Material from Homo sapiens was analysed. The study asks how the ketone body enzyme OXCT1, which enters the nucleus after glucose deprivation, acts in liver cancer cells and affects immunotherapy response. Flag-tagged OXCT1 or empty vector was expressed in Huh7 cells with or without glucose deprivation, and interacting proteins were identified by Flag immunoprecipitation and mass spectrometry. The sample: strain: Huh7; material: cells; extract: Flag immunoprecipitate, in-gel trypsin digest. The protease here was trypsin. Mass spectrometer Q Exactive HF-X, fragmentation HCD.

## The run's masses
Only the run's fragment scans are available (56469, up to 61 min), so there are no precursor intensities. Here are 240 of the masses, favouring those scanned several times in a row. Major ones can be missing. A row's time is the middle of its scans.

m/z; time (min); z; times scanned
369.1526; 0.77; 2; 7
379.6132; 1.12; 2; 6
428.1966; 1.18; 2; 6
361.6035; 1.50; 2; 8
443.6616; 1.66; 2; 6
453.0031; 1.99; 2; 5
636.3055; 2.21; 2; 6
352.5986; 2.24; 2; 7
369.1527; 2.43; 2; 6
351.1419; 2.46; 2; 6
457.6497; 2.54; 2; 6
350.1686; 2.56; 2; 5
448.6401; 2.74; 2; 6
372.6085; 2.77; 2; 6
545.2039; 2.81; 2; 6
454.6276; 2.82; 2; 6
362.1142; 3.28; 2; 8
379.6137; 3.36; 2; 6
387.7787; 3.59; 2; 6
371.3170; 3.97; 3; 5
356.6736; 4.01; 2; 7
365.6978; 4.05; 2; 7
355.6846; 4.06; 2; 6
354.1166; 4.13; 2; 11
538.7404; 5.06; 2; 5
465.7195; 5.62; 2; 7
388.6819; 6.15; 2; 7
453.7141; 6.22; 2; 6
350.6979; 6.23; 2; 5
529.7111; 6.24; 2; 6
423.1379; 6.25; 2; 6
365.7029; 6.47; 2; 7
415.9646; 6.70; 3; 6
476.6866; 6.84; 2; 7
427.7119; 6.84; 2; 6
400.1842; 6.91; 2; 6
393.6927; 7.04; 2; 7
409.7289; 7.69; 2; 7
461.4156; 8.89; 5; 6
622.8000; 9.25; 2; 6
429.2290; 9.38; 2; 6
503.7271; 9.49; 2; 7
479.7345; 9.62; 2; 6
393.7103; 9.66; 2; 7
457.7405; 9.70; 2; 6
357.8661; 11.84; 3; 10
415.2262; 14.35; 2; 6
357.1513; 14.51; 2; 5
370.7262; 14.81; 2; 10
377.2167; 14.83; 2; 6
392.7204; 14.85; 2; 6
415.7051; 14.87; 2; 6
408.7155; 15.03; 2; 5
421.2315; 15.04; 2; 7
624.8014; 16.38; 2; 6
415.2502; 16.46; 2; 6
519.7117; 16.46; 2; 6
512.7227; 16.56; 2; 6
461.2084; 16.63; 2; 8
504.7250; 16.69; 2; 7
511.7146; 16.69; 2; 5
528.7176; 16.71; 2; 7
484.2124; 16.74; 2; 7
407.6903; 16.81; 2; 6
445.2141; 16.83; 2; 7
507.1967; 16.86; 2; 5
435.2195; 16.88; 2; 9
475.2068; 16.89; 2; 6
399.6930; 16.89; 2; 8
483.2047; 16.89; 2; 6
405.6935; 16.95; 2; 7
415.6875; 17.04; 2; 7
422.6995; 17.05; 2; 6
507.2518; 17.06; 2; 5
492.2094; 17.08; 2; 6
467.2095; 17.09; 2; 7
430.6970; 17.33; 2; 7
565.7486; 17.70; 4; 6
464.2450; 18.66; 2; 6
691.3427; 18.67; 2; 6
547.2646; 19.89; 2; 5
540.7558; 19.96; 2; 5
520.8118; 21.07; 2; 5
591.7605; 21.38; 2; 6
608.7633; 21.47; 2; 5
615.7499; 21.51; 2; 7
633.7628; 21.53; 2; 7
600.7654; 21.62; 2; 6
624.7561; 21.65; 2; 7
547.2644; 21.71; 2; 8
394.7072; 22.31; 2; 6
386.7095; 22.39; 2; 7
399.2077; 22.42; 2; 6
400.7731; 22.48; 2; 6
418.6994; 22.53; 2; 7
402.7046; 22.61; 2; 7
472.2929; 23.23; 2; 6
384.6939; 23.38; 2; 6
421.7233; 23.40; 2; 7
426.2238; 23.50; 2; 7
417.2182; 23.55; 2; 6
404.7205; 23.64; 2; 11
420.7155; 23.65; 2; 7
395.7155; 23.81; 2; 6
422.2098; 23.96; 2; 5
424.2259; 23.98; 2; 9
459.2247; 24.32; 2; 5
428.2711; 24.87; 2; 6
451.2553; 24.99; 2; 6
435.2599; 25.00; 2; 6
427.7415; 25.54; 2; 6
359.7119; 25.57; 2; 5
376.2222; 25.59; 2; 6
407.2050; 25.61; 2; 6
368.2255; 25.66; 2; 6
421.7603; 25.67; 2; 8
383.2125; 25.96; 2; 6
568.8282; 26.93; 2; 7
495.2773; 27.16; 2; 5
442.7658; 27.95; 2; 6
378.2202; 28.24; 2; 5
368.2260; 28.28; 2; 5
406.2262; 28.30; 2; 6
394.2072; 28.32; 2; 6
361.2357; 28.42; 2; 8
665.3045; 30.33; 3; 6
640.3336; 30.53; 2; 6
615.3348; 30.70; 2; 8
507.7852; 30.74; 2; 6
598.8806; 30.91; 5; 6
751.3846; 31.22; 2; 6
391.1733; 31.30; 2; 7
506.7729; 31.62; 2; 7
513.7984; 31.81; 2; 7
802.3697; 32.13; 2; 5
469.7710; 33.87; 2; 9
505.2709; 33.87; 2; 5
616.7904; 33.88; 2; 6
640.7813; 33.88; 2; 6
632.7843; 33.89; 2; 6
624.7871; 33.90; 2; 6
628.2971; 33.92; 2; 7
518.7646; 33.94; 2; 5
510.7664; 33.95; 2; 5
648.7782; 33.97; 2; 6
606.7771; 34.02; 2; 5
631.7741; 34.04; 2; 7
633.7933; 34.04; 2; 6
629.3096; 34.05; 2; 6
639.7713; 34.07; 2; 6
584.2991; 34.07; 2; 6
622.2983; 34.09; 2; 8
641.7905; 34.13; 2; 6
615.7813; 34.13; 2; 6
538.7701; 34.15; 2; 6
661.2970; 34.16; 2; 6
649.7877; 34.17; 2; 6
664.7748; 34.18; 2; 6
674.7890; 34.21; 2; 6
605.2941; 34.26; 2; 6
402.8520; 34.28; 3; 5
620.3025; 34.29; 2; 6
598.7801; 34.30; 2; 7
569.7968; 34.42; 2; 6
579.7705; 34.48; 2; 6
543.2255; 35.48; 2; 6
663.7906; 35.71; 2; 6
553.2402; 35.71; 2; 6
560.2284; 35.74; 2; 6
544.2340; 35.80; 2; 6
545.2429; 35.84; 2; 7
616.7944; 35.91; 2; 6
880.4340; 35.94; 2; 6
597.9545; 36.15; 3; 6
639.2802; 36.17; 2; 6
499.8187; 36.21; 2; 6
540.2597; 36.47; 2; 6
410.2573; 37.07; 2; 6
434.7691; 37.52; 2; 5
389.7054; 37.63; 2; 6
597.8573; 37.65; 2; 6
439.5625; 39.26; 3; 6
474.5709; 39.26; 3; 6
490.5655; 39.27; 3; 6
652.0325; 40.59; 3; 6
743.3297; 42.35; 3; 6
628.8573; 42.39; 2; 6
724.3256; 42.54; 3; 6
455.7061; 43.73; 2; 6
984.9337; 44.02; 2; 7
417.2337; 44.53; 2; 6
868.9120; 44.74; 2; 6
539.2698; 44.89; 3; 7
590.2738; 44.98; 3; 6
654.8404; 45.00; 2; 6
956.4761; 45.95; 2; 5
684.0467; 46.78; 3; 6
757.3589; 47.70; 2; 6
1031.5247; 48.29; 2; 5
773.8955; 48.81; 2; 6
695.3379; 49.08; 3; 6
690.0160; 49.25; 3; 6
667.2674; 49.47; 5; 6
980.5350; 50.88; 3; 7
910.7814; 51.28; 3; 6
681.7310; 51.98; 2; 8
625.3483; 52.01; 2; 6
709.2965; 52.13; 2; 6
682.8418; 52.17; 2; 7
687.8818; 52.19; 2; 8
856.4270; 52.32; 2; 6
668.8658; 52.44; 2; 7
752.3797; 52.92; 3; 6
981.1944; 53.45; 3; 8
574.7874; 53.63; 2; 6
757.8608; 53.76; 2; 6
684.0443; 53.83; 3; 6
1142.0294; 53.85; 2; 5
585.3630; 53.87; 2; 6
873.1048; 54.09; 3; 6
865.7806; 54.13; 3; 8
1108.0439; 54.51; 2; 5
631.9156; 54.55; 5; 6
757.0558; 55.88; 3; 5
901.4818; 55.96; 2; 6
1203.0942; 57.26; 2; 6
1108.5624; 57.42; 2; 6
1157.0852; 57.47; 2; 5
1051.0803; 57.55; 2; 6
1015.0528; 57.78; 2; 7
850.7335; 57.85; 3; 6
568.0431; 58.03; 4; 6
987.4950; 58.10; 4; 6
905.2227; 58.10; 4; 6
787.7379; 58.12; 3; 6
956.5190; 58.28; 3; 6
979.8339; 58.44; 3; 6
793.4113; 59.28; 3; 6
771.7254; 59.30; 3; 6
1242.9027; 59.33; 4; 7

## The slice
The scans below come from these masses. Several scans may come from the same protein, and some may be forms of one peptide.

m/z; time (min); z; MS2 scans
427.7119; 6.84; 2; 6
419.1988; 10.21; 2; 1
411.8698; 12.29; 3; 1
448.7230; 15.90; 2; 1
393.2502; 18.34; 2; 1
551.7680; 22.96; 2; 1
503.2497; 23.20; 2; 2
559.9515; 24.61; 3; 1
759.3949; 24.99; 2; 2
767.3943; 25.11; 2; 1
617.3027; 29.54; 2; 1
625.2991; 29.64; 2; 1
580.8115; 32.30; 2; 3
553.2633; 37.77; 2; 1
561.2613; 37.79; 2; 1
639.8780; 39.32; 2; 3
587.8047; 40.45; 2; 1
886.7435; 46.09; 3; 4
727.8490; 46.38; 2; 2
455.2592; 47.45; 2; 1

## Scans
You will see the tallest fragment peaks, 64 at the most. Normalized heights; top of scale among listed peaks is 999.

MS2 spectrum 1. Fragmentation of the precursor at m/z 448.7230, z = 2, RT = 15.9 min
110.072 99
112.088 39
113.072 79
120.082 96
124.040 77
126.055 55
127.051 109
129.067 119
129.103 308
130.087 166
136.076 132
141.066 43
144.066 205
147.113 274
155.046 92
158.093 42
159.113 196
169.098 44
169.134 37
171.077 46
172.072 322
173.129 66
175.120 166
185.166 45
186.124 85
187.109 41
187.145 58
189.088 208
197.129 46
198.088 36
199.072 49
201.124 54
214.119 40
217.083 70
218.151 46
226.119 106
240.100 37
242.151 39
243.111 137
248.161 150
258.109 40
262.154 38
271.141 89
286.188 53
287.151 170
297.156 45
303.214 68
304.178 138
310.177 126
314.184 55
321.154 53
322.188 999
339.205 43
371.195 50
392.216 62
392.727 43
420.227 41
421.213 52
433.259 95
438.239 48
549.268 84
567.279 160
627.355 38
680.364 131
Candidates, best first:
1. DTIEQYK (90%)
Protein: Unconventional myosin-Id (MYO1D, O94832)
Peak labels:
110.072 99 ?
112.088 39 ?
113.072 79 ?
120.082 96 ?
124.040 77 ?
126.055 55 ?
127.051 109 ?
129.067 119 ?
129.103 308 y1-H2O
130.087 166 y1-NH3
136.076 132 imm. Y
141.066 43 ?
144.066 205 ?
147.113 274 y1
155.046 92 ?
158.093 42 ?
159.113 196 ?
169.098 44 ?
169.134 37 ?
171.077 46 ?
172.072 322 ?
173.129 66 ?
175.120 166 ?
185.166 45 ?
186.124 85 ?
187.109 41 ?
187.145 58 ?
189.088 208 a2
197.129 46 ?
198.088 36 ?
199.072 49 b2-H2O
201.124 54 ?
214.119 40 ?
217.083 70 b2
218.151 46 ?
226.119 106 ?
240.100 37 ?
242.151 39 ?
243.111 137 ?
248.161 150 ?
258.109 40 ?
262.154 38 ?
271.141 89 ?
286.188 53 ?
287.151 170 ?
297.156 45 ?
303.214 68 ?
304.178 138 ?
310.177 126 y2
314.184 55 ?
321.154 53 ?
322.188 999 ?
339.205 43 ?
371.195 50 IEQ internal
392.216 62 ?
392.727 43 ?
420.227 41 y3-H2O
421.213 52 y3-NH3
433.259 95 ?
438.239 48 y3
549.268 84 y4-H2O
567.279 160 y4
627.355 38 ?
680.364 131 y5

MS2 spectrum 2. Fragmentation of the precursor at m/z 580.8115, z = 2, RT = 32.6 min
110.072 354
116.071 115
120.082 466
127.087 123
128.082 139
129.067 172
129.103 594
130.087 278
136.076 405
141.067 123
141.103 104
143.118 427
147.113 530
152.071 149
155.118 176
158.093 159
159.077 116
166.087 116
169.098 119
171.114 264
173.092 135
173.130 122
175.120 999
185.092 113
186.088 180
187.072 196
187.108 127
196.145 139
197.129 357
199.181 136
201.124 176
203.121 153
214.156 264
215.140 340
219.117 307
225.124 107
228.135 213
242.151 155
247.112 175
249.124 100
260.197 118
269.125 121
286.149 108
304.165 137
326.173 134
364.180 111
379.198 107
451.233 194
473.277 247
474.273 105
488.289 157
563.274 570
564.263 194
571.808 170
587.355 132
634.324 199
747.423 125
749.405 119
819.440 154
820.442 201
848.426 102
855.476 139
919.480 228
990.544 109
Candidates, best first:
1. QLANM[Oxidation]VNNLK (99%)
Protein: E3 ubiquitin-protein ligase TRIM21 (TRIM21, P19474)
Peak labels:
110.072 354 ?
116.071 115 ?
120.082 466 ?
127.087 123 ?
128.082 139 ?
129.067 172 ?
129.103 594 y1-H2O
130.087 278 y1-NH3
136.076 405 ?
141.067 123 ?
141.103 104 ?
143.118 427 ?
147.113 530 y1
152.071 149 ?
155.118 176 ?
158.093 159 ?
159.077 116 ?
166.087 116 ?
169.098 119 ?
171.114 264 ?
173.092 135 ?
173.130 122 ?
175.120 999 ?
185.092 113 ?
186.088 180 ?
187.072 196 ?
187.108 127 ?
196.145 139 ?
197.129 357 ?
199.181 136 ?
201.124 176 ?
203.121 153 ?
214.156 264 a2
215.140 340 ?
219.117 307 ?
225.124 107 b2-NH3
228.135 213 ?
242.151 155 b2
247.112 175 ?
249.124 100 ?
260.197 118 y2
269.125 121 ?
286.149 108 ?
304.165 137 ?
326.173 134 ?
364.180 111 ?
379.198 107 ?
451.233 194 ?
473.277 247 ?
474.273 105 ?
488.289 157 y4
563.274 570 ?
564.263 194 ?
571.808 170 precursor-H2O^2
587.355 132 y5
634.324 199 ?
747.423 125 ?
749.405 119 ?
819.440 154 ?
820.442 201 ?
848.426 102 y7
855.476 139 ?
919.480 228 y8
990.544 109 ?
Likely interfering peptide: AVGIAFQPASAK (2+), giving b2 171.114, b3 228.135, y5 473.277, y8 819.440, b9 855.476

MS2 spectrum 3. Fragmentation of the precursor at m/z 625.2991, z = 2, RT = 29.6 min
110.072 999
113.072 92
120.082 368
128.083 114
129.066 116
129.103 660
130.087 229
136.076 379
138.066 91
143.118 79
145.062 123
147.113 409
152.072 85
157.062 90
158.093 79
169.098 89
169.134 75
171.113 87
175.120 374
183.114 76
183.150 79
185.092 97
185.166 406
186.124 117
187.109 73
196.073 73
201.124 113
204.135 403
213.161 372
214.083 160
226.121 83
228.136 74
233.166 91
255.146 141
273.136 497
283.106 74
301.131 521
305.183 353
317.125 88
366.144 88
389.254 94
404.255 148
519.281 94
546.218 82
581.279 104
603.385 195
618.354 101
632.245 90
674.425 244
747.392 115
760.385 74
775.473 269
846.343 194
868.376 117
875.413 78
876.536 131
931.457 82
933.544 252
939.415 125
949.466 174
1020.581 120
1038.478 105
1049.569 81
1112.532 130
Candidates, best first:
1. HYW[Oxidation]EVDVTGK (90%)
Protein: E3 ubiquitin-protein ligase TRIM21 (TRIM21, P19474)
Peak labels:
110.072 999 imm. H
113.072 92 ?
120.082 368 ?
128.083 114 ?
129.066 116 ?
129.103 660 y1-H2O
130.087 229 y1-NH3
136.076 379 imm. Y
138.066 91 ?
143.118 79 ?
145.062 123 ?
147.113 409 y1
152.072 85 ?
157.062 90 ?
158.093 79 ?
169.098 89 ?
169.134 75 ?
171.113 87 ?
175.120 374 ?
183.114 76 VT-H2O internal
183.150 79 ?
185.092 97 ?
185.166 406 ?
186.124 117 y2-H2O
187.109 73 y2-NH3
196.073 73 ?
201.124 113 VT internal
204.135 403 y2
213.161 372 ?
214.083 160 ?
226.121 83 ?
228.136 74 ?
233.166 91 ?
255.146 141 ?
273.136 497 a2
283.106 74 ?
301.131 521 b2
305.183 353 y3
317.125 88 ?
366.144 88 YW[Oxidation] internal
389.254 94 ?
404.255 148 y4
519.281 94 y5
546.218 82 ?
581.279 104 ?
603.385 195 ?
618.354 101 y6
632.245 90 b4
674.425 244 ?
747.392 115 y7
760.385 74 ?
775.473 269 ?
846.343 194 b6
868.376 117 ?
875.413 78 ?
876.536 131 ?
931.457 82 y8-H2O
933.544 252 ?
939.415 125 ?
949.466 174 y8
1020.581 120 ?
1038.478 105 ?
1049.569 81 ?
1112.532 130 y9

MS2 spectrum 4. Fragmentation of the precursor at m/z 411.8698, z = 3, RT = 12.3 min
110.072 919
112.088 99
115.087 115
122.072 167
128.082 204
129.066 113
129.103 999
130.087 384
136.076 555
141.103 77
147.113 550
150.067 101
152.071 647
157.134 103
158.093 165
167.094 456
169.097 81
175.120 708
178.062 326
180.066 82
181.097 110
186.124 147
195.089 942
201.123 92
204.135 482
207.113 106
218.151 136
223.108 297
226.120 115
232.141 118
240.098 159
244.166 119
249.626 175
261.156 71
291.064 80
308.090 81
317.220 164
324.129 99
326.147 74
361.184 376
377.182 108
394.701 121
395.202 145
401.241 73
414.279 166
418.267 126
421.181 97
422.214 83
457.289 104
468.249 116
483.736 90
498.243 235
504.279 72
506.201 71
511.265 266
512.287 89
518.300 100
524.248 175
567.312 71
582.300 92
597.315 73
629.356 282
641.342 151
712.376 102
Candidates, best first: unassigned

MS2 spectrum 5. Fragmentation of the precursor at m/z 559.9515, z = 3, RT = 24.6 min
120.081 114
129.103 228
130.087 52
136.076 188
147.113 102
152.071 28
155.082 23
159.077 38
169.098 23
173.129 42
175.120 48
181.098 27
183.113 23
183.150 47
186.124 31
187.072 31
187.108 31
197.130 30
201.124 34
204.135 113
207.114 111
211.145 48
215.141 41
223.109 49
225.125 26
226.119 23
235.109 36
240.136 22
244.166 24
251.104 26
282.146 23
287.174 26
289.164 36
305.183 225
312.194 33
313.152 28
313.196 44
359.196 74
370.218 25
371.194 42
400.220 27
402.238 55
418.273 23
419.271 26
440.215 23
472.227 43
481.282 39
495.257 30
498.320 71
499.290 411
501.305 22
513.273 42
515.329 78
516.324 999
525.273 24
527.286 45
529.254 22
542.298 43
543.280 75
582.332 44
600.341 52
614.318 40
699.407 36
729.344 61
Candidates, best first: unknown

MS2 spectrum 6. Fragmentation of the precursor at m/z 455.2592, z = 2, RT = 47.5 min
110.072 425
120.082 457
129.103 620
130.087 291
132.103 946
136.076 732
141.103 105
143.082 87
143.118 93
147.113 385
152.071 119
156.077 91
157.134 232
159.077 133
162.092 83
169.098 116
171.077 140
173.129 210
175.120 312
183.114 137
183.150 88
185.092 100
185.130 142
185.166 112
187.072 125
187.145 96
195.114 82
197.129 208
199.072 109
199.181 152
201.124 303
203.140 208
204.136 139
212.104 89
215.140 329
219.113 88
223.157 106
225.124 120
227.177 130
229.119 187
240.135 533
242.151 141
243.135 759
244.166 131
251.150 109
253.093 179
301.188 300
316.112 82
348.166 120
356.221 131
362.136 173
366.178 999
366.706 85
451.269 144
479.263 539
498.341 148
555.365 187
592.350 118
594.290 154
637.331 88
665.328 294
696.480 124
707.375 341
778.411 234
Candidates, best first:
1. IDHILDAL (80%)
Protein: Dolichyl-diphosphooligosaccharide--protein glycosyltransferase subunit 1 (RPN1, P04843), if the peptide is right
Peak labels:
110.072 425 imm. H
120.082 457 ?
129.103 620 ?
130.087 291 ?
132.103 946 y1
136.076 732 ?
141.103 105 ?
143.082 87 ?
143.118 93 ?
147.113 385 ?
152.071 119 ?
156.077 91 ?
157.134 232 ?
159.077 133 ?
162.092 83 ?
169.098 116 ?
171.077 140 ?
173.129 210 ?
175.120 312 ?
183.114 137 ?
183.150 88 ?
185.092 100 ?
185.130 142 y2-H2O
185.166 112 ?
187.072 125 ?
187.145 96 ?
195.114 82 ?
197.129 208 ?
199.072 109 ?
199.181 152 ?
201.124 303 a2
203.140 208 y2
204.136 139 ?
212.104 89 ?
215.140 329 ?
219.113 88 ?
223.157 106 ?
225.124 120 ?
227.177 130 ?
229.119 187 b2
240.135 533 b4^2
242.151 141 ?
243.135 759 ?
244.166 131 ?
251.150 109 ?
253.093 179 ?
301.188 300 ?
316.112 82 ?
348.166 120 b3-H2O
356.221 131 ?
362.136 173 ?
366.178 999 b3
366.706 85 ?
451.269 144 a4
479.263 539 b4
498.341 148 ?
555.365 187 ?
592.350 118 b5
594.290 154 ?
637.331 88 ?
665.328 294 ?
696.480 124 ?
707.375 341 b6
778.411 234 b7

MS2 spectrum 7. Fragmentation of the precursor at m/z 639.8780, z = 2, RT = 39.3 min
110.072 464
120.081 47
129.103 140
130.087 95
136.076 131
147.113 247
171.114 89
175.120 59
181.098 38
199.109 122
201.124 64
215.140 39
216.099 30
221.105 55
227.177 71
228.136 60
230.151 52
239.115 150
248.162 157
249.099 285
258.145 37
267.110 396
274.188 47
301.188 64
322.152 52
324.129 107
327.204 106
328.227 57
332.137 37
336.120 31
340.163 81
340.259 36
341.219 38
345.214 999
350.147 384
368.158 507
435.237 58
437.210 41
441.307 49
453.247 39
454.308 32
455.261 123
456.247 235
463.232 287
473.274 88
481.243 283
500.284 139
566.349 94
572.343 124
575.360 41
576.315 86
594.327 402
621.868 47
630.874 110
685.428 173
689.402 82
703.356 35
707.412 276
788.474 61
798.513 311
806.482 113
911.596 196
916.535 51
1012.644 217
Candidates, best first:
1. [Acetyl]-SHTILLVQPTK (99%)
Protein: Enhancer of rudimentary homolog (ERH, P84090)
Peak labels:
110.072 464 imm. H
120.081 47 ?
129.103 140 y1-H2O
130.087 95 y1-NH3
136.076 131 ?
147.113 247 y1
171.114 89 PT-CO internal
175.120 59 ?
181.098 38 PT-H2O internal
199.109 122 PT internal
201.124 64 ?
215.140 39 TI internal
216.099 30 ?
221.105 55 ?
227.177 71 IL internal
228.136 60 VQ internal
230.151 52 y2-H2O
239.115 150 a2
248.162 157 y2
249.099 285 b2-H2O
258.145 37 ?
267.110 396 b2
274.188 47 ?
301.188 64 ?
322.152 52 ?
324.129 107 ?
327.204 106 y3-H2O
328.227 57 TIL internal
332.137 37 ?
336.120 31 ?
340.163 81 a3
340.259 36 ILL internal
341.219 38 LVQ internal
345.214 999 y3
350.147 384 b3-H2O
368.158 507 b3
435.237 58 ?
437.210 41 ?
441.307 49 TILL internal
453.247 39 a4
454.308 32 LLVQ internal
455.261 123 y4-H2O
456.247 235 y4-NH3
463.232 287 b4-H2O
473.274 88 y4
481.243 283 b4
500.284 139 ?
566.349 94 y10-H2O^2
572.343 124 y5
575.360 41 y10^2
576.315 86 b5-H2O
594.327 402 b5
621.868 47 ?
630.874 110 precursor-H2O^2
685.428 173 y6
689.402 82 b6-H2O
703.356 35 ?
707.412 276 b6
788.474 61 b7-H2O
798.513 311 y7
806.482 113 b7
911.596 196 y8
916.535 51 b8-H2O
1012.644 217 y9

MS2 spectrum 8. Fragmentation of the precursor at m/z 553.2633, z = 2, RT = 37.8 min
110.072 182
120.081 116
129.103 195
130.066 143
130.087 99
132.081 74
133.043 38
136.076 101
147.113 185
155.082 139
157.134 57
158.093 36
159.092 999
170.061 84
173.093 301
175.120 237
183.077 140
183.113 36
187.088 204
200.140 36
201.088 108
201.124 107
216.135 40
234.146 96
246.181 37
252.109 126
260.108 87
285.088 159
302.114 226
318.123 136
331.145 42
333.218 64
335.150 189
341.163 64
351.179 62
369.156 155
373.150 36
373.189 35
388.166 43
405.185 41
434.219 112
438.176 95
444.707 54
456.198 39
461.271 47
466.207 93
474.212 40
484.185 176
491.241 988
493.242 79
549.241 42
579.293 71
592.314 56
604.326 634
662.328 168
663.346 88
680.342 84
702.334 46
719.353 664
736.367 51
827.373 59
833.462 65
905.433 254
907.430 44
Candidates, best first:
1. EAWDLGVC[Carbamidomethyl]R (99%)
Protein: E3 ubiquitin-protein ligase TRIM21 (TRIM21, P19474)
Peak labels:
110.072 182 ?
120.081 116 ?
129.103 195 ?
130.066 143 ?
130.087 99 ?
132.081 74 ?
133.043 38 imm. C(cam)
136.076 101 ?
147.113 185 ?
155.082 139 ?
157.134 57 ?
158.093 36 y1-NH3
159.092 999 imm. W
170.061 84 ?
173.093 301 a2
175.120 237 y1
183.077 140 b2-H2O
183.113 36 ?
187.088 204 ?
200.140 36 ?
201.088 108 b2
201.124 107 ?
216.135 40 ?
234.146 96 ?
246.181 37 ?
252.109 126 ?
260.108 87 VC[Carbamidomethyl] internal
285.088 159 ?
302.114 226 WD internal
318.123 136 y2-NH3
331.145 42 ?
333.218 64 ?
335.150 189 y2
341.163 64 ?
351.179 62 y6-H2O^2
369.156 155 b3-H2O
373.150 36 AWD internal
373.189 35 ?
388.166 43 ?
405.185 41 ?
434.219 112 y3
438.176 95 ?
444.707 54 y7-NH3^2
456.198 39 ?
461.271 47 ?
466.207 93 ?
474.212 40 y4-NH3
484.185 176 b4-H2O
491.241 988 y4
493.242 79 ?
549.241 42 ?
579.293 71 ?
592.314 56 ?
604.326 634 y5
662.328 168 ?
663.346 88 ?
680.342 84 ?
702.334 46 y6-NH3
719.353 664 y6
736.367 51 ?
827.373 59 ?
833.462 65 ?
905.433 254 y7
907.430 44 ?
Likely interfering peptide: GGHVDLTM[Oxidation]LGAMQVSK (3+), giving y1 147.113, y2 234.146, b3 252.109, y4 461.271, b5 466.207, b6 579.293, y5 592.314, b7 680.342, b8 827.373, y8 833.462

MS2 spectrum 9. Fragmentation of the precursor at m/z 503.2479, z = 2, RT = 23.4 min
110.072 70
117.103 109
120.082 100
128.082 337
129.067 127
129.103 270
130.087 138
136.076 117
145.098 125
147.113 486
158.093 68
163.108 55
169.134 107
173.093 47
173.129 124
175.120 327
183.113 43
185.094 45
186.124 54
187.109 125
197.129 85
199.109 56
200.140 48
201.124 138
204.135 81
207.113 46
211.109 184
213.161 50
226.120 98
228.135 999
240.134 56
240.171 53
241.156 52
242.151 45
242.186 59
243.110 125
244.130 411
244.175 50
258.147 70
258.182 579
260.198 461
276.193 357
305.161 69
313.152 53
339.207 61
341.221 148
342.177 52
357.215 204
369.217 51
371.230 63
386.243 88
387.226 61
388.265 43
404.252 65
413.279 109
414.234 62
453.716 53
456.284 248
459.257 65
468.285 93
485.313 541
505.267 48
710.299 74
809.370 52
Candidates, best first:
1. VPVDEFDGK (75%)
Protein: ATP-dependent RNA helicase DDX1 (DDX1, Q92499), if the peptide is right
Peak labels:
110.072 70 ?
117.103 109 ?
120.082 100 imm. F
128.082 337 ?
129.067 127 ?
129.103 270 y1-H2O
130.087 138 y1-NH3
136.076 117 ?
145.098 125 ?
147.113 486 y1
158.093 68 ?
163.108 55 ?
169.134 107 a2
173.093 47 ?
173.129 124 ?
175.120 327 ?
183.113 43 ?
185.094 45 ?
186.124 54 y2-H2O
187.109 125 y2-NH3
197.129 85 b2
199.109 56 ?
200.140 48 ?
201.124 138 ?
204.135 81 y2
207.113 46 ?
211.109 184 ?
213.161 50 ?
226.120 98 ?
228.135 999 ?
240.134 56 ?
240.171 53 ?
241.156 52 ?
242.151 45 ?
242.186 59 ?
243.110 125 ?
244.130 411 ?
244.175 50 ?
258.147 70 ?
258.182 579 ?
260.198 461 ?
276.193 357 ?
305.161 69 ?
313.152 53 ?
339.207 61 ?
341.221 148 ?
342.177 52 ?
357.215 204 ?
369.217 51 ?
371.230 63 ?
386.243 88 ?
387.226 61 ?
388.265 43 ?
404.252 65 ?
413.279 109 ?
414.234 62 ?
453.716 53 y8^2
456.284 248 ?
459.257 65 ?
468.285 93 ?
485.313 541 ?
505.267 48 ?
710.299 74 y6
809.370 52 y7

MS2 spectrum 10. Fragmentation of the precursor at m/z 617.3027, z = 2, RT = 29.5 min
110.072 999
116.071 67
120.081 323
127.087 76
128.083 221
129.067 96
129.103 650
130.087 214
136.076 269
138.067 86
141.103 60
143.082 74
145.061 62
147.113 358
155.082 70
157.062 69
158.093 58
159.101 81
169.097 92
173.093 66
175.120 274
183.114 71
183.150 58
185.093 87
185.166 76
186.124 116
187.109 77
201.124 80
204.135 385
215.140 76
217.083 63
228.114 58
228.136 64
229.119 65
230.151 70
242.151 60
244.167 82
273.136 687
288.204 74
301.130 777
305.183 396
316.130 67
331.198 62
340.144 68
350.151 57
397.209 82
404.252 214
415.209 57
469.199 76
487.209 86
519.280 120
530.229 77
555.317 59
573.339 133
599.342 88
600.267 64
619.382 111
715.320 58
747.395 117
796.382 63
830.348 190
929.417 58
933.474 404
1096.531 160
Against scan 3, this peptide measures about 15.99 Da lighter. The peaks in common include that scan's b2, y1, y2, y3, y4, y5 and y7. Moved by the same mass: that scan's b6 to 830.348, y8 to 933.474, y9 to 1096.531.
Candidates, best first:
1. HYWEVDVTGK (99%)
Protein: E3 ubiquitin-protein ligase TRIM21 (TRIM21, P19474)
Peak labels:
110.072 999 imm. H
116.071 67 ?
120.081 323 ?
127.087 76 ?
128.083 221 ?
129.067 96 ?
129.103 650 y1-H2O
130.087 214 y1-NH3
136.076 269 imm. Y
138.067 86 ?
141.103 60 ?
143.082 74 ?
145.061 62 ?
147.113 358 y1
155.082 70 ?
157.062 69 ?
158.093 58 ?
159.101 81 ?
169.097 92 ?
173.093 66 ?
175.120 274 ?
183.114 71 VT-H2O internal
183.150 58 ?
185.093 87 ?
185.166 76 ?
186.124 116 y2-H2O
187.109 77 y2-NH3
201.124 80 VT internal
204.135 385 y2
215.140 76 ?
217.083 63 ?
228.114 58 ?
228.136 64 ?
229.119 65 EV internal
230.151 70 ?
242.151 60 ?
244.167 82 ?
273.136 687 a2
288.204 74 ?
301.130 777 b2
305.183 396 y3
316.130 67 WE internal
331.198 62 ?
340.144 68 ?
350.151 57 YW internal
397.209 82 ?
404.252 214 y4
415.209 57 ?
469.199 76 b3-H2O
487.209 86 b3
519.280 120 y5
530.229 77 WEVD internal
555.317 59 ?
573.339 133 ?
599.342 88 ?
600.267 64 ?
619.382 111 ?
715.320 58 b5
747.395 117 y7
796.382 63 ?
830.348 190 b6
929.417 58 b7
933.474 404 y8
1096.531 160 y9

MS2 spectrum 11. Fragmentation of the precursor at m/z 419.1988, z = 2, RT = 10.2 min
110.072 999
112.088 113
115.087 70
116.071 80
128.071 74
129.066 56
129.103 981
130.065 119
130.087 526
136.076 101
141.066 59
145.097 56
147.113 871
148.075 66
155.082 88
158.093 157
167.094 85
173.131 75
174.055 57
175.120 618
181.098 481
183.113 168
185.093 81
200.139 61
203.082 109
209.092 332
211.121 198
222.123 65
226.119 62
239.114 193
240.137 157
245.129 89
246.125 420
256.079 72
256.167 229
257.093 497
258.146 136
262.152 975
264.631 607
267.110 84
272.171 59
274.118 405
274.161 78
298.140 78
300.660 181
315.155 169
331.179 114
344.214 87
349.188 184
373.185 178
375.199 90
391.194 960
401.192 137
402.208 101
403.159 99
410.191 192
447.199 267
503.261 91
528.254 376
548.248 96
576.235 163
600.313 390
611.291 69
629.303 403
Candidates, best first:
1. [Gln->pyro-Glu]-QPTHESR (99%)
Protein: Unconventional myosin-Id (MYO1D, O94832)
Peak labels:
110.072 999 imm. H
112.088 113 imm. R-NH3
115.087 70 ?
116.071 80 ?
128.071 74 ?
129.066 56 ?
129.103 981 ?
130.065 119 ?
130.087 526 ?
136.076 101 ?
141.066 59 ?
145.097 56 ?
147.113 871 ?
148.075 66 ?
155.082 88 ?
158.093 157 y1-NH3
167.094 85 ?
173.131 75 ?
174.055 57 ?
175.120 618 y1
181.098 481 a2
183.113 168 ?
185.093 81 ?
200.139 61 ?
203.082 109 ?
209.092 332 b2
211.121 198 TH-CO internal
222.123 65 ?
226.119 62 ?
239.114 193 TH internal
240.137 157 ?
245.129 89 ?
246.125 420 ?
256.079 72 ?
256.167 229 ?
257.093 497 ?
258.146 136 ?
262.152 975 y2
264.631 607 y4^2
267.110 84 HE internal
272.171 59 ?
274.118 405 ?
274.161 78 ?
298.140 78 ?
300.660 181 ?
315.155 169 y5^2
331.179 114 ?
344.214 87 ?
349.188 184 ?
373.185 178 y3-H2O
375.199 90 ?
391.194 960 y3
401.192 137 ?
402.208 101 ?
403.159 99 ?
410.191 192 precursor-H2O^2
447.199 267 b4
503.261 91 ?
528.254 376 y4
548.248 96 ?
576.235 163 ?
600.313 390 ?
611.291 69 y5-H2O
629.303 403 y5

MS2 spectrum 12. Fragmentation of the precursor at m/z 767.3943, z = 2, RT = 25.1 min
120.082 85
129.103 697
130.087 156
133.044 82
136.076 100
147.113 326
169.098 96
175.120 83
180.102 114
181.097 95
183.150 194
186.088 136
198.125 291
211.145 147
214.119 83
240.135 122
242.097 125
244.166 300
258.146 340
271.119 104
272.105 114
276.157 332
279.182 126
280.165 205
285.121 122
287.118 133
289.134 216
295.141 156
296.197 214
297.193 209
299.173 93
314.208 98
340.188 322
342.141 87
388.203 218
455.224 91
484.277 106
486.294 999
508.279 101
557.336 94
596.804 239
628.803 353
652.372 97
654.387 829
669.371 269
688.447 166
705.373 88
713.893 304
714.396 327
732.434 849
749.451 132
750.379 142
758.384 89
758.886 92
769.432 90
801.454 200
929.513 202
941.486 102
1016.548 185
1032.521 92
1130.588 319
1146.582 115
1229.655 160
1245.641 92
Candidates, best first: unassigned

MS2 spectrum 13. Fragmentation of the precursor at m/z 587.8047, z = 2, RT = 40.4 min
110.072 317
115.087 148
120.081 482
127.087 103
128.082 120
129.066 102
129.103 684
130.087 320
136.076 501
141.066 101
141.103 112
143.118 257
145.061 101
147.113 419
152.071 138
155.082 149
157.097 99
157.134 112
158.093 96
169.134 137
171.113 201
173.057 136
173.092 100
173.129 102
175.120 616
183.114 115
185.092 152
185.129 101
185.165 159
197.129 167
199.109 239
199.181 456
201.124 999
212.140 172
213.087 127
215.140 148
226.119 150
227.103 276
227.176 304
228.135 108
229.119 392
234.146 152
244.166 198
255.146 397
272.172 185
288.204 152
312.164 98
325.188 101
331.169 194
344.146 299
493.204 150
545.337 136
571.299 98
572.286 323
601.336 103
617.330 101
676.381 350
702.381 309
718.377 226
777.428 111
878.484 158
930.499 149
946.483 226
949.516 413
Candidates, best first:
1. DLDITSP[Oxidation]ELR (70%)
Protein: E3 ubiquitin-protein ligase TRIM21 (TRIM21, P19474), if the peptide is right
Peak labels:
110.072 317 ?
115.087 148 ?
120.081 482 ?
127.087 103 ?
128.082 120 ?
129.066 102 ?
129.103 684 ?
130.087 320 ?
136.076 501 ?
141.066 101 ?
141.103 112 ?
143.118 257 ?
145.061 101 ?
147.113 419 ?
152.071 138 ?
155.082 149 ?
157.097 99 ?
157.134 112 ?
158.093 96 y1-NH3
169.134 137 ?
171.113 201 ?
173.057 136 ?
173.092 100 ?
173.129 102 ?
175.120 616 y1
183.114 115 ?
185.092 152 ?
185.129 101 ?
185.165 159 ?
197.129 167 ?
199.109 239 ?
199.181 456 ?
201.124 999 a2
212.140 172 ?
213.087 127 ?
215.140 148 ?
226.119 150 ?
227.103 276 ?
227.176 304 ?
228.135 108 ?
229.119 392 b2
234.146 152 ?
244.166 198 ?
255.146 397 ?
272.172 185 ?
288.204 152 y2
312.164 98 ?
325.188 101 ?
331.169 194 ?
344.146 299 b3
493.204 150 ?
545.337 136 ?
571.299 98 ?
572.286 323 ?
601.336 103 ?
617.330 101 y5
676.381 350 ?
702.381 309 ?
718.377 226 y6
777.428 111 ?
878.484 158 ?
930.499 149 ?
946.483 226 y8
949.516 413 ?

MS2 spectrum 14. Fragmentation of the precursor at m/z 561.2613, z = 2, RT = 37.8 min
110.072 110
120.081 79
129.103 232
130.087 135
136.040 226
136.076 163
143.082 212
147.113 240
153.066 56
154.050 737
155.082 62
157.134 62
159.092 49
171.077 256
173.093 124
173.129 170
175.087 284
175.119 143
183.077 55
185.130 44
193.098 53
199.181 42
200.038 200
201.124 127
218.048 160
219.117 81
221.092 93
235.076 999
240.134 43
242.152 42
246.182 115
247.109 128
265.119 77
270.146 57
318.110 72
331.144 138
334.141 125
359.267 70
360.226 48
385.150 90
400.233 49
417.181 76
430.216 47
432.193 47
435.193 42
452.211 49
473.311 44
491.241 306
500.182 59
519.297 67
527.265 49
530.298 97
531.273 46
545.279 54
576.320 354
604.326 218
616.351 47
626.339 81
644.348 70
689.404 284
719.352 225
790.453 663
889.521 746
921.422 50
Candidates, best first:
1. EAW[Oxidation]DLGVC[Carbamidomethyl]R (40%)
Protein: E3 ubiquitin-protein ligase TRIM21 (TRIM21, P19474), if the peptide is right
Peak labels:
110.072 110 ?
120.081 79 ?
129.103 232 ?
130.087 135 ?
136.040 226 ?
136.076 163 ?
143.082 212 ?
147.113 240 ?
153.066 56 ?
154.050 737 ?
155.082 62 ?
157.134 62 ?
159.092 49 imm. W
171.077 256 ?
173.093 124 a2
173.129 170 ?
175.087 284 ?
175.119 143 y1
183.077 55 b2-H2O
185.130 44 ?
193.098 53 ?
199.181 42 ?
200.038 200 ?
201.124 127 ?
218.048 160 ?
219.117 81 ?
221.092 93 ?
235.076 999 ?
240.134 43 ?
242.152 42 ?
246.182 115 ?
247.109 128 ?
265.119 77 ?
270.146 57 ?
318.110 72 ?
331.144 138 ?
334.141 125 ?
359.267 70 ?
360.226 48 ?
385.150 90 b3-H2O
400.233 49 ?
417.181 76 ?
430.216 47 ?
432.193 47 ?
435.193 42 ?
452.211 49 y7-H2O^2
473.311 44 ?
491.241 306 y4
500.182 59 b4-H2O
519.297 67 ?
527.265 49 ?
530.298 97 ?
531.273 46 ?
545.279 54 ?
576.320 354 ?
604.326 218 y5
616.351 47 ?
626.339 81 ?
644.348 70 ?
689.404 284 ?
719.352 225 y6
790.453 663 ?
889.521 746 ?
921.422 50 y7

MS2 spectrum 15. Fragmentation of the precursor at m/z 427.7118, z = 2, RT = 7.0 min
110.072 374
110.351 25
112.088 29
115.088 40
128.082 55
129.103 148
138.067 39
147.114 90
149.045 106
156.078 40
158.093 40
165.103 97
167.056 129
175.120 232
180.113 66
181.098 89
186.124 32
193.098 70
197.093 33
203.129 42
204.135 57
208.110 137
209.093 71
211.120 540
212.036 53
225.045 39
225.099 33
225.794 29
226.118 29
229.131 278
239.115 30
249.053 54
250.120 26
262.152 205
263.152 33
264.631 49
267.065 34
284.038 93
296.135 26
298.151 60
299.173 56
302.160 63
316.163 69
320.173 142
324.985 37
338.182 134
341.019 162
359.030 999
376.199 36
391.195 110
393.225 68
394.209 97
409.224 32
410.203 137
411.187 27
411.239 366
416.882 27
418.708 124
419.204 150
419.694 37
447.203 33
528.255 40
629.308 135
Relative to scan 11, this peptide measures about 17.03 Da heavier. Recurring here: that scan's y1, y2, y3, y4, y4^2 and y5. Shifted by that mass: scan 11's b2 to 226.118.
Candidates, best first:
1. QPTHESR (95%)
Protein: Unconventional myosin-Id (MYO1D, O94832)
Peak labels:
110.072 374 imm. H
110.351 25 ?
112.088 29 imm. R-NH3
115.088 40 ?
128.082 55 ?
129.103 148 ?
138.067 39 ?
147.114 90 ?
149.045 106 ?
156.078 40 ?
158.093 40 y1-NH3
165.103 97 ?
167.056 129 ?
175.120 232 y1
180.113 66 ?
181.098 89 ?
186.124 32 ?
193.098 70 ?
197.093 33 ?
203.129 42 ?
204.135 57 ?
208.110 137 b2-H2O
209.093 71 b2-NH3
211.120 540 ?
212.036 53 ?
225.045 39 ?
225.099 33 ?
225.794 29 ?
226.118 29 b2
229.131 278 ?
239.115 30 ?
249.053 54 ?
250.120 26 ?
262.152 205 y2
263.152 33 ?
264.631 49 y4^2
267.065 34 ?
284.038 93 ?
296.135 26 ?
298.151 60 ?
299.173 56 a3
302.160 63 ?
316.163 69 ?
320.173 142 ?
324.985 37 ?
338.182 134 ?
341.019 162 ?
359.030 999 ?
376.199 36 ?
391.195 110 y3
393.225 68 ?
394.209 97 ?
409.224 32 ?
410.203 137 ?
411.187 27 ?
411.239 366 ?
416.882 27 ?
418.708 124 precursor-H2O^2
419.204 150 ?
419.694 37 ?
447.203 33 b4-NH3
528.255 40 y4
629.308 135 y5

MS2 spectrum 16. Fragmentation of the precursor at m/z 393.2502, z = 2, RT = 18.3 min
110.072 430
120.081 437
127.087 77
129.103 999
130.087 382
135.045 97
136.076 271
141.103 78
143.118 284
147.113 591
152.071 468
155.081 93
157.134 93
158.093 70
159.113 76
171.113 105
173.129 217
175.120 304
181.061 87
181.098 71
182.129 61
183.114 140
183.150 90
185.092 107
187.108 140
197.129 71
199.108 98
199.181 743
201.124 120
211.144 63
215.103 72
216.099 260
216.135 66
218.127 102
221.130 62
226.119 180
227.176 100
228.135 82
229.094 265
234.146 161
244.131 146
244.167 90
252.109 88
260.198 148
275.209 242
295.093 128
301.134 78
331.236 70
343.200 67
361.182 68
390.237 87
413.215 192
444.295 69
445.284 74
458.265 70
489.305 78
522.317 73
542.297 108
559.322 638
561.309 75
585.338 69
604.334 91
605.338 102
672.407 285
Candidates, best first:
1. LINNAIK (95%)
Protein: AP-2 complex subunit alpha-1 (AP2A1, O95782) (or a close relative)
Peak labels:
110.072 430 ?
120.081 437 ?
127.087 77 ?
129.103 999 y1-H2O
130.087 382 y1-NH3
135.045 97 ?
136.076 271 ?
141.103 78 ?
143.118 284 ?
147.113 591 y1
152.071 468 ?
155.081 93 ?
157.134 93 ?
158.093 70 ?
159.113 76 ?
171.113 105 ?
173.129 217 ?
175.120 304 ?
181.061 87 ?
181.098 71 ?
182.129 61 ?
183.114 140 ?
183.150 90 ?
185.092 107 ?
187.108 140 ?
197.129 71 ?
199.108 98 ?
199.181 743 a2
201.124 120 ?
211.144 63 ?
215.103 72 ?
216.099 260 ?
216.135 66 ?
218.127 102 ?
221.130 62 ?
226.119 180 ?
227.176 100 b2
228.135 82 ?
229.094 265 ?
234.146 161 ?
244.131 146 ?
244.167 90 ?
252.109 88 ?
260.198 148 y2
275.209 242 ?
295.093 128 ?
301.134 78 ?
331.236 70 y3
343.200 67 ?
361.182 68 ?
390.237 87 ?
413.215 192 INNA internal
444.295 69 ?
445.284 74 y4
458.265 70 ?
489.305 78 ?
522.317 73 ?
542.297 108 y5-NH3
559.322 638 y5
561.309 75 ?
585.338 69 ?
604.334 91 ?
605.338 102 ?
672.407 285 y6

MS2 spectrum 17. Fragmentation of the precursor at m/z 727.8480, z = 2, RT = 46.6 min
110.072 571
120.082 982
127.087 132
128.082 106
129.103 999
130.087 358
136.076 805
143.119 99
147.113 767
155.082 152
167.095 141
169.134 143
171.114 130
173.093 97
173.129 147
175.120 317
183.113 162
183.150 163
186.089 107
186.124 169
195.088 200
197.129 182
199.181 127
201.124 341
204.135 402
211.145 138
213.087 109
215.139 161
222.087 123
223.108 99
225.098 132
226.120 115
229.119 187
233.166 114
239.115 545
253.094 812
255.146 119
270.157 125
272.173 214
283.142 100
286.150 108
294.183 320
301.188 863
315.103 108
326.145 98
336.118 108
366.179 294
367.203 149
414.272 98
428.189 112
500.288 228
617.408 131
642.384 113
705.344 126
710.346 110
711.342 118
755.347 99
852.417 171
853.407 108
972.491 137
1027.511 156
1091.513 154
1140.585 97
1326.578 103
Candidates, best first: none found

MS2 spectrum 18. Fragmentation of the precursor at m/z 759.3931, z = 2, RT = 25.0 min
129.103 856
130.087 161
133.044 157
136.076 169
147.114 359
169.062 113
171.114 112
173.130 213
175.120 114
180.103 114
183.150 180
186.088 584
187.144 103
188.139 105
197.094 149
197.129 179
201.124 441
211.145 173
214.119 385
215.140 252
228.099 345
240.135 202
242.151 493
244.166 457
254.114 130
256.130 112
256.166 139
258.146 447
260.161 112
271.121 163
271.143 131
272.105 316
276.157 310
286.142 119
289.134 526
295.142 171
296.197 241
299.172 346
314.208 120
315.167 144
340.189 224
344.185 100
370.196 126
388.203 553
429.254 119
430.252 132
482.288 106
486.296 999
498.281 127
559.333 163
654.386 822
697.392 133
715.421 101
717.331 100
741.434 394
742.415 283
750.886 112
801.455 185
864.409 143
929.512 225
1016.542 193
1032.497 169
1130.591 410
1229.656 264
Candidates, best first:
1. C[Carbamidomethyl]KVNSGAFPAPIEK (99%)
Peak labels:
129.103 856 y1-H2O
130.087 161 y1-NH3
133.044 157 a1
136.076 169 ?
147.114 359 y1
169.062 113 ?
171.114 112 ?
173.130 213 ?
175.120 114 ?
180.103 114 ?
183.150 180 PI-CO internal
186.088 584 ?
187.144 103 ?
188.139 105 ?
197.094 149 ?
197.129 179 ?
201.124 441 ?
211.145 173 PI internal
214.119 385 VN internal
215.140 252 ?
228.099 345 ?
240.135 202 ?
242.151 493 ?
244.166 457 ?
254.114 130 ?
256.130 112 ?
256.166 139 ?
258.146 447 y2-H2O
260.161 112 ?
271.121 163 b2-H2O
271.143 131 ?
272.105 316 b2-NH3
276.157 310 y2
286.142 119 ?
289.134 526 b2
295.142 171 ?
296.197 241 ?
299.172 346 ?
314.208 120 ?
315.167 144 ?
340.189 224 PIE internal
344.185 100 ?
370.196 126 b3-H2O
388.203 553 b3
429.254 119 ?
430.252 132 ?
482.288 106 ?
486.296 999 y4
498.281 127 ?
559.333 163 ?
654.386 822 y6
697.392 133 ?
715.421 101 ?
717.331 100 b7
741.434 394 ?
742.415 283 ?
750.886 112 precursor-NH3^2
801.455 185 y7
864.409 143 b8
929.512 225 y9
1016.542 193 y10
1032.497 169 b10
1130.591 410 y11
1229.656 264 y12

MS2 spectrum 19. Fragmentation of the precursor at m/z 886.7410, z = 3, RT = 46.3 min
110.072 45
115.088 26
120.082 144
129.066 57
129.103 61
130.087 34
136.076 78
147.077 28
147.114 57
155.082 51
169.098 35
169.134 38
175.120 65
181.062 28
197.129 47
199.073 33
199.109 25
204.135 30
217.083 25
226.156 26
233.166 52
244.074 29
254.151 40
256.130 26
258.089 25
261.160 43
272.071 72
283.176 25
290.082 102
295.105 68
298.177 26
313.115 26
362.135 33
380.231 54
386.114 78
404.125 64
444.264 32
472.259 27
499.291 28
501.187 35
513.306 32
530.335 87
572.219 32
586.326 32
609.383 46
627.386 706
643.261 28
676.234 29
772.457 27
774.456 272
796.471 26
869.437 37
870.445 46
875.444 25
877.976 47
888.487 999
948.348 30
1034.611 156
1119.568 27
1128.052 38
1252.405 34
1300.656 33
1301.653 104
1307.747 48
Candidates, best first:
1. EC[Carbamidomethyl]NPC[Carbamidomethyl]GC[Carbamidomethyl]TGSEVSSVFIFPPK[Carbamidomethyl]TK (40%)
Peak labels:
110.072 45 ?
115.088 26 ?
120.082 144 imm. F
129.066 57 ?
129.103 61 y1-H2O
130.087 34 y1-NH3
136.076 78 ?
147.077 28 ?
147.114 57 y1
155.082 51 ?
169.098 35 ?
169.134 38 ?
175.120 65 ?
181.062 28 ?
197.129 47 ?
199.073 33 SE-H2O internal
199.109 25 ?
204.135 30 ?
217.083 25 SE internal
226.156 26 ?
233.166 52 FI-CO internal
244.074 29 ?
254.151 40 ?
256.130 26 ?
258.089 25 ?
261.160 43 FI internal
272.071 72 b2-H2O
283.176 25 PK[Carbamidomethyl] internal
290.082 102 b2
295.105 68 ?
298.177 26 ?
313.115 26 ?
362.135 33 ?
380.231 54 PPK[Carbamidomethyl] internal
386.114 78 b3-H2O
404.125 64 b3
444.264 32 ?
472.259 27 ?
499.291 28 ?
501.187 35 ?
513.306 32 y4-NH3
530.335 87 y4
572.219 32 ?
586.326 32 ?
609.383 46 ?
627.386 706 y5
643.261 28 ?
676.234 29 ?
772.457 27 ?
774.456 272 y6
796.471 26 ?
869.437 37 ?
870.445 46 ?
875.444 25 ?
877.976 47 ?
888.487 999 ?
948.348 30 ?
1034.611 156 y8
1119.568 27 ?
1128.052 38 y20^2
1252.405 34 b11
1300.656 33 ?
1301.653 104 ?
1307.747 48 y11

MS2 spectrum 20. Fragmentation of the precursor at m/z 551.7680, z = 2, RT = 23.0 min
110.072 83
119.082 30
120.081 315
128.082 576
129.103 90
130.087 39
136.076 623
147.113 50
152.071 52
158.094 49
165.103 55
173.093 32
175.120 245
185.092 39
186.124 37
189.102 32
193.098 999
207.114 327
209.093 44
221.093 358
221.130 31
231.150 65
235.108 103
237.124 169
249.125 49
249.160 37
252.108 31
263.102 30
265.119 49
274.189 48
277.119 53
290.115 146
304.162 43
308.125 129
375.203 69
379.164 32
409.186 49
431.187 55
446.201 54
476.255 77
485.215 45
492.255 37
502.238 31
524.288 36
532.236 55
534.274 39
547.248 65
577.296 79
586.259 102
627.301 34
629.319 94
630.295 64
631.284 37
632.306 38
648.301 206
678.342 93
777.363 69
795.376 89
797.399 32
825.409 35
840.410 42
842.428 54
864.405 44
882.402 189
Candidates, best first:
1. YNFTTTAER (90%)
Protein: Beta-actin-like protein 2 (ACTBL2, Q562R1)
Peak labels:
110.072 83 ?
119.082 30 ?
120.081 315 imm. F
128.082 576 ?
129.103 90 ?
130.087 39 ?
136.076 623 imm. Y
147.113 50 ?
152.071 52 ?
158.094 49 y1-NH3
165.103 55 ?
173.093 32 ?
175.120 245 y1
185.092 39 ?
186.124 37 ?
189.102 32 ?
193.098 999 ?
207.114 327 ?
209.093 44 ?
221.093 358 ?
221.130 31 ?
231.150 65 ?
235.108 103 ?
237.124 169 ?
249.125 49 ?
249.160 37 ?
252.108 31 ?
263.102 30 ?
265.119 49 ?
274.189 48 ?
277.119 53 ?
290.115 146 ?
304.162 43 y2
308.125 129 ?
375.203 69 y3
379.164 32 ?
409.186 49 ?
431.187 55 ?
446.201 54 ?
476.255 77 y4
485.215 45 ?
492.255 37 ?
502.238 31 ?
524.288 36 ?
532.236 55 ?
534.274 39 ?
547.248 65 ?
577.296 79 y5
586.259 102 ?
627.301 34 ?
629.319 94 ?
630.295 64 ?
631.284 37 ?
632.306 38 ?
648.301 206 ?
678.342 93 y6
777.363 69 ?
795.376 89 ?
797.399 32 ?
825.409 35 y7
840.410 42 ?
842.428 54 ?
864.405 44 ?
882.402 189 ?

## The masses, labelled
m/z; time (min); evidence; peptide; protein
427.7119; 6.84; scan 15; QPTHESR; MYO1D
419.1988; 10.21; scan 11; [Gln->pyro-Glu]-QPTHESR; MYO1D
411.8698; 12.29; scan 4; unlabelled; -
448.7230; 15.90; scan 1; DTIEQYK; MYO1D
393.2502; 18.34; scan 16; LINNAIK; AP2A1 (or a close relative)
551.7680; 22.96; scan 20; YNFTTTAER; ACTBL2
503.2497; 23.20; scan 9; VPVDEFDGK (uncertain); DDX1, if the peptide is right
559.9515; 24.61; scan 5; unlabelled; -
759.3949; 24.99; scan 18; C[Carbamidomethyl]KVNSGAFPAPIEK; -
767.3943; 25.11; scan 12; unlabelled; -
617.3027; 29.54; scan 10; HYWEVDVTGK; TRIM21
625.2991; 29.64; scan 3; HYW[Oxidation]EVDVTGK; TRIM21
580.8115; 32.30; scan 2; QLANM[Oxidation]VNNLK; TRIM21
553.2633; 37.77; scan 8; EAWDLGVC[Carbamidomethyl]R; TRIM21
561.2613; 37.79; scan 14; EAW[Oxidation]DLGVC[Carbamidomethyl]R (only a guess); TRIM21, if the peptide is right
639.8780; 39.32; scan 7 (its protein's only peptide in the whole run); [Acetyl]-SHTILLVQPTK; ERH (rests on one peptide)
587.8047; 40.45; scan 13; DLDITSP[Oxidation]ELR (uncertain); TRIM21, if the peptide is right
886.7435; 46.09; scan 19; EC[Carbamidomethyl]NPC[Carbamidomethyl]GC[Carbamidomethyl]TGSEVSSVFIFPPK[Carbamidomethyl]TK (only a guess); -
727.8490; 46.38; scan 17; unlabelled; -
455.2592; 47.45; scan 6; IDHILDAL (uncertain); RPN1, if the peptide is right

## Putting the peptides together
- Scans 1, 11 and 15: 2 peptides of Unconventional myosin-Id (MYO1D, O94832). These scans cover residues 61-67 and 935-941 of its 1006 residues.
- Scans 2, 3, 8 and 10: 3 peptides of E3 ubiquitin-protein ligase TRIM21 (TRIM21, P19474). These scans cover residues 68-77 and 342-360 of its 475 residues. Scans 13 and 14 may belong here too.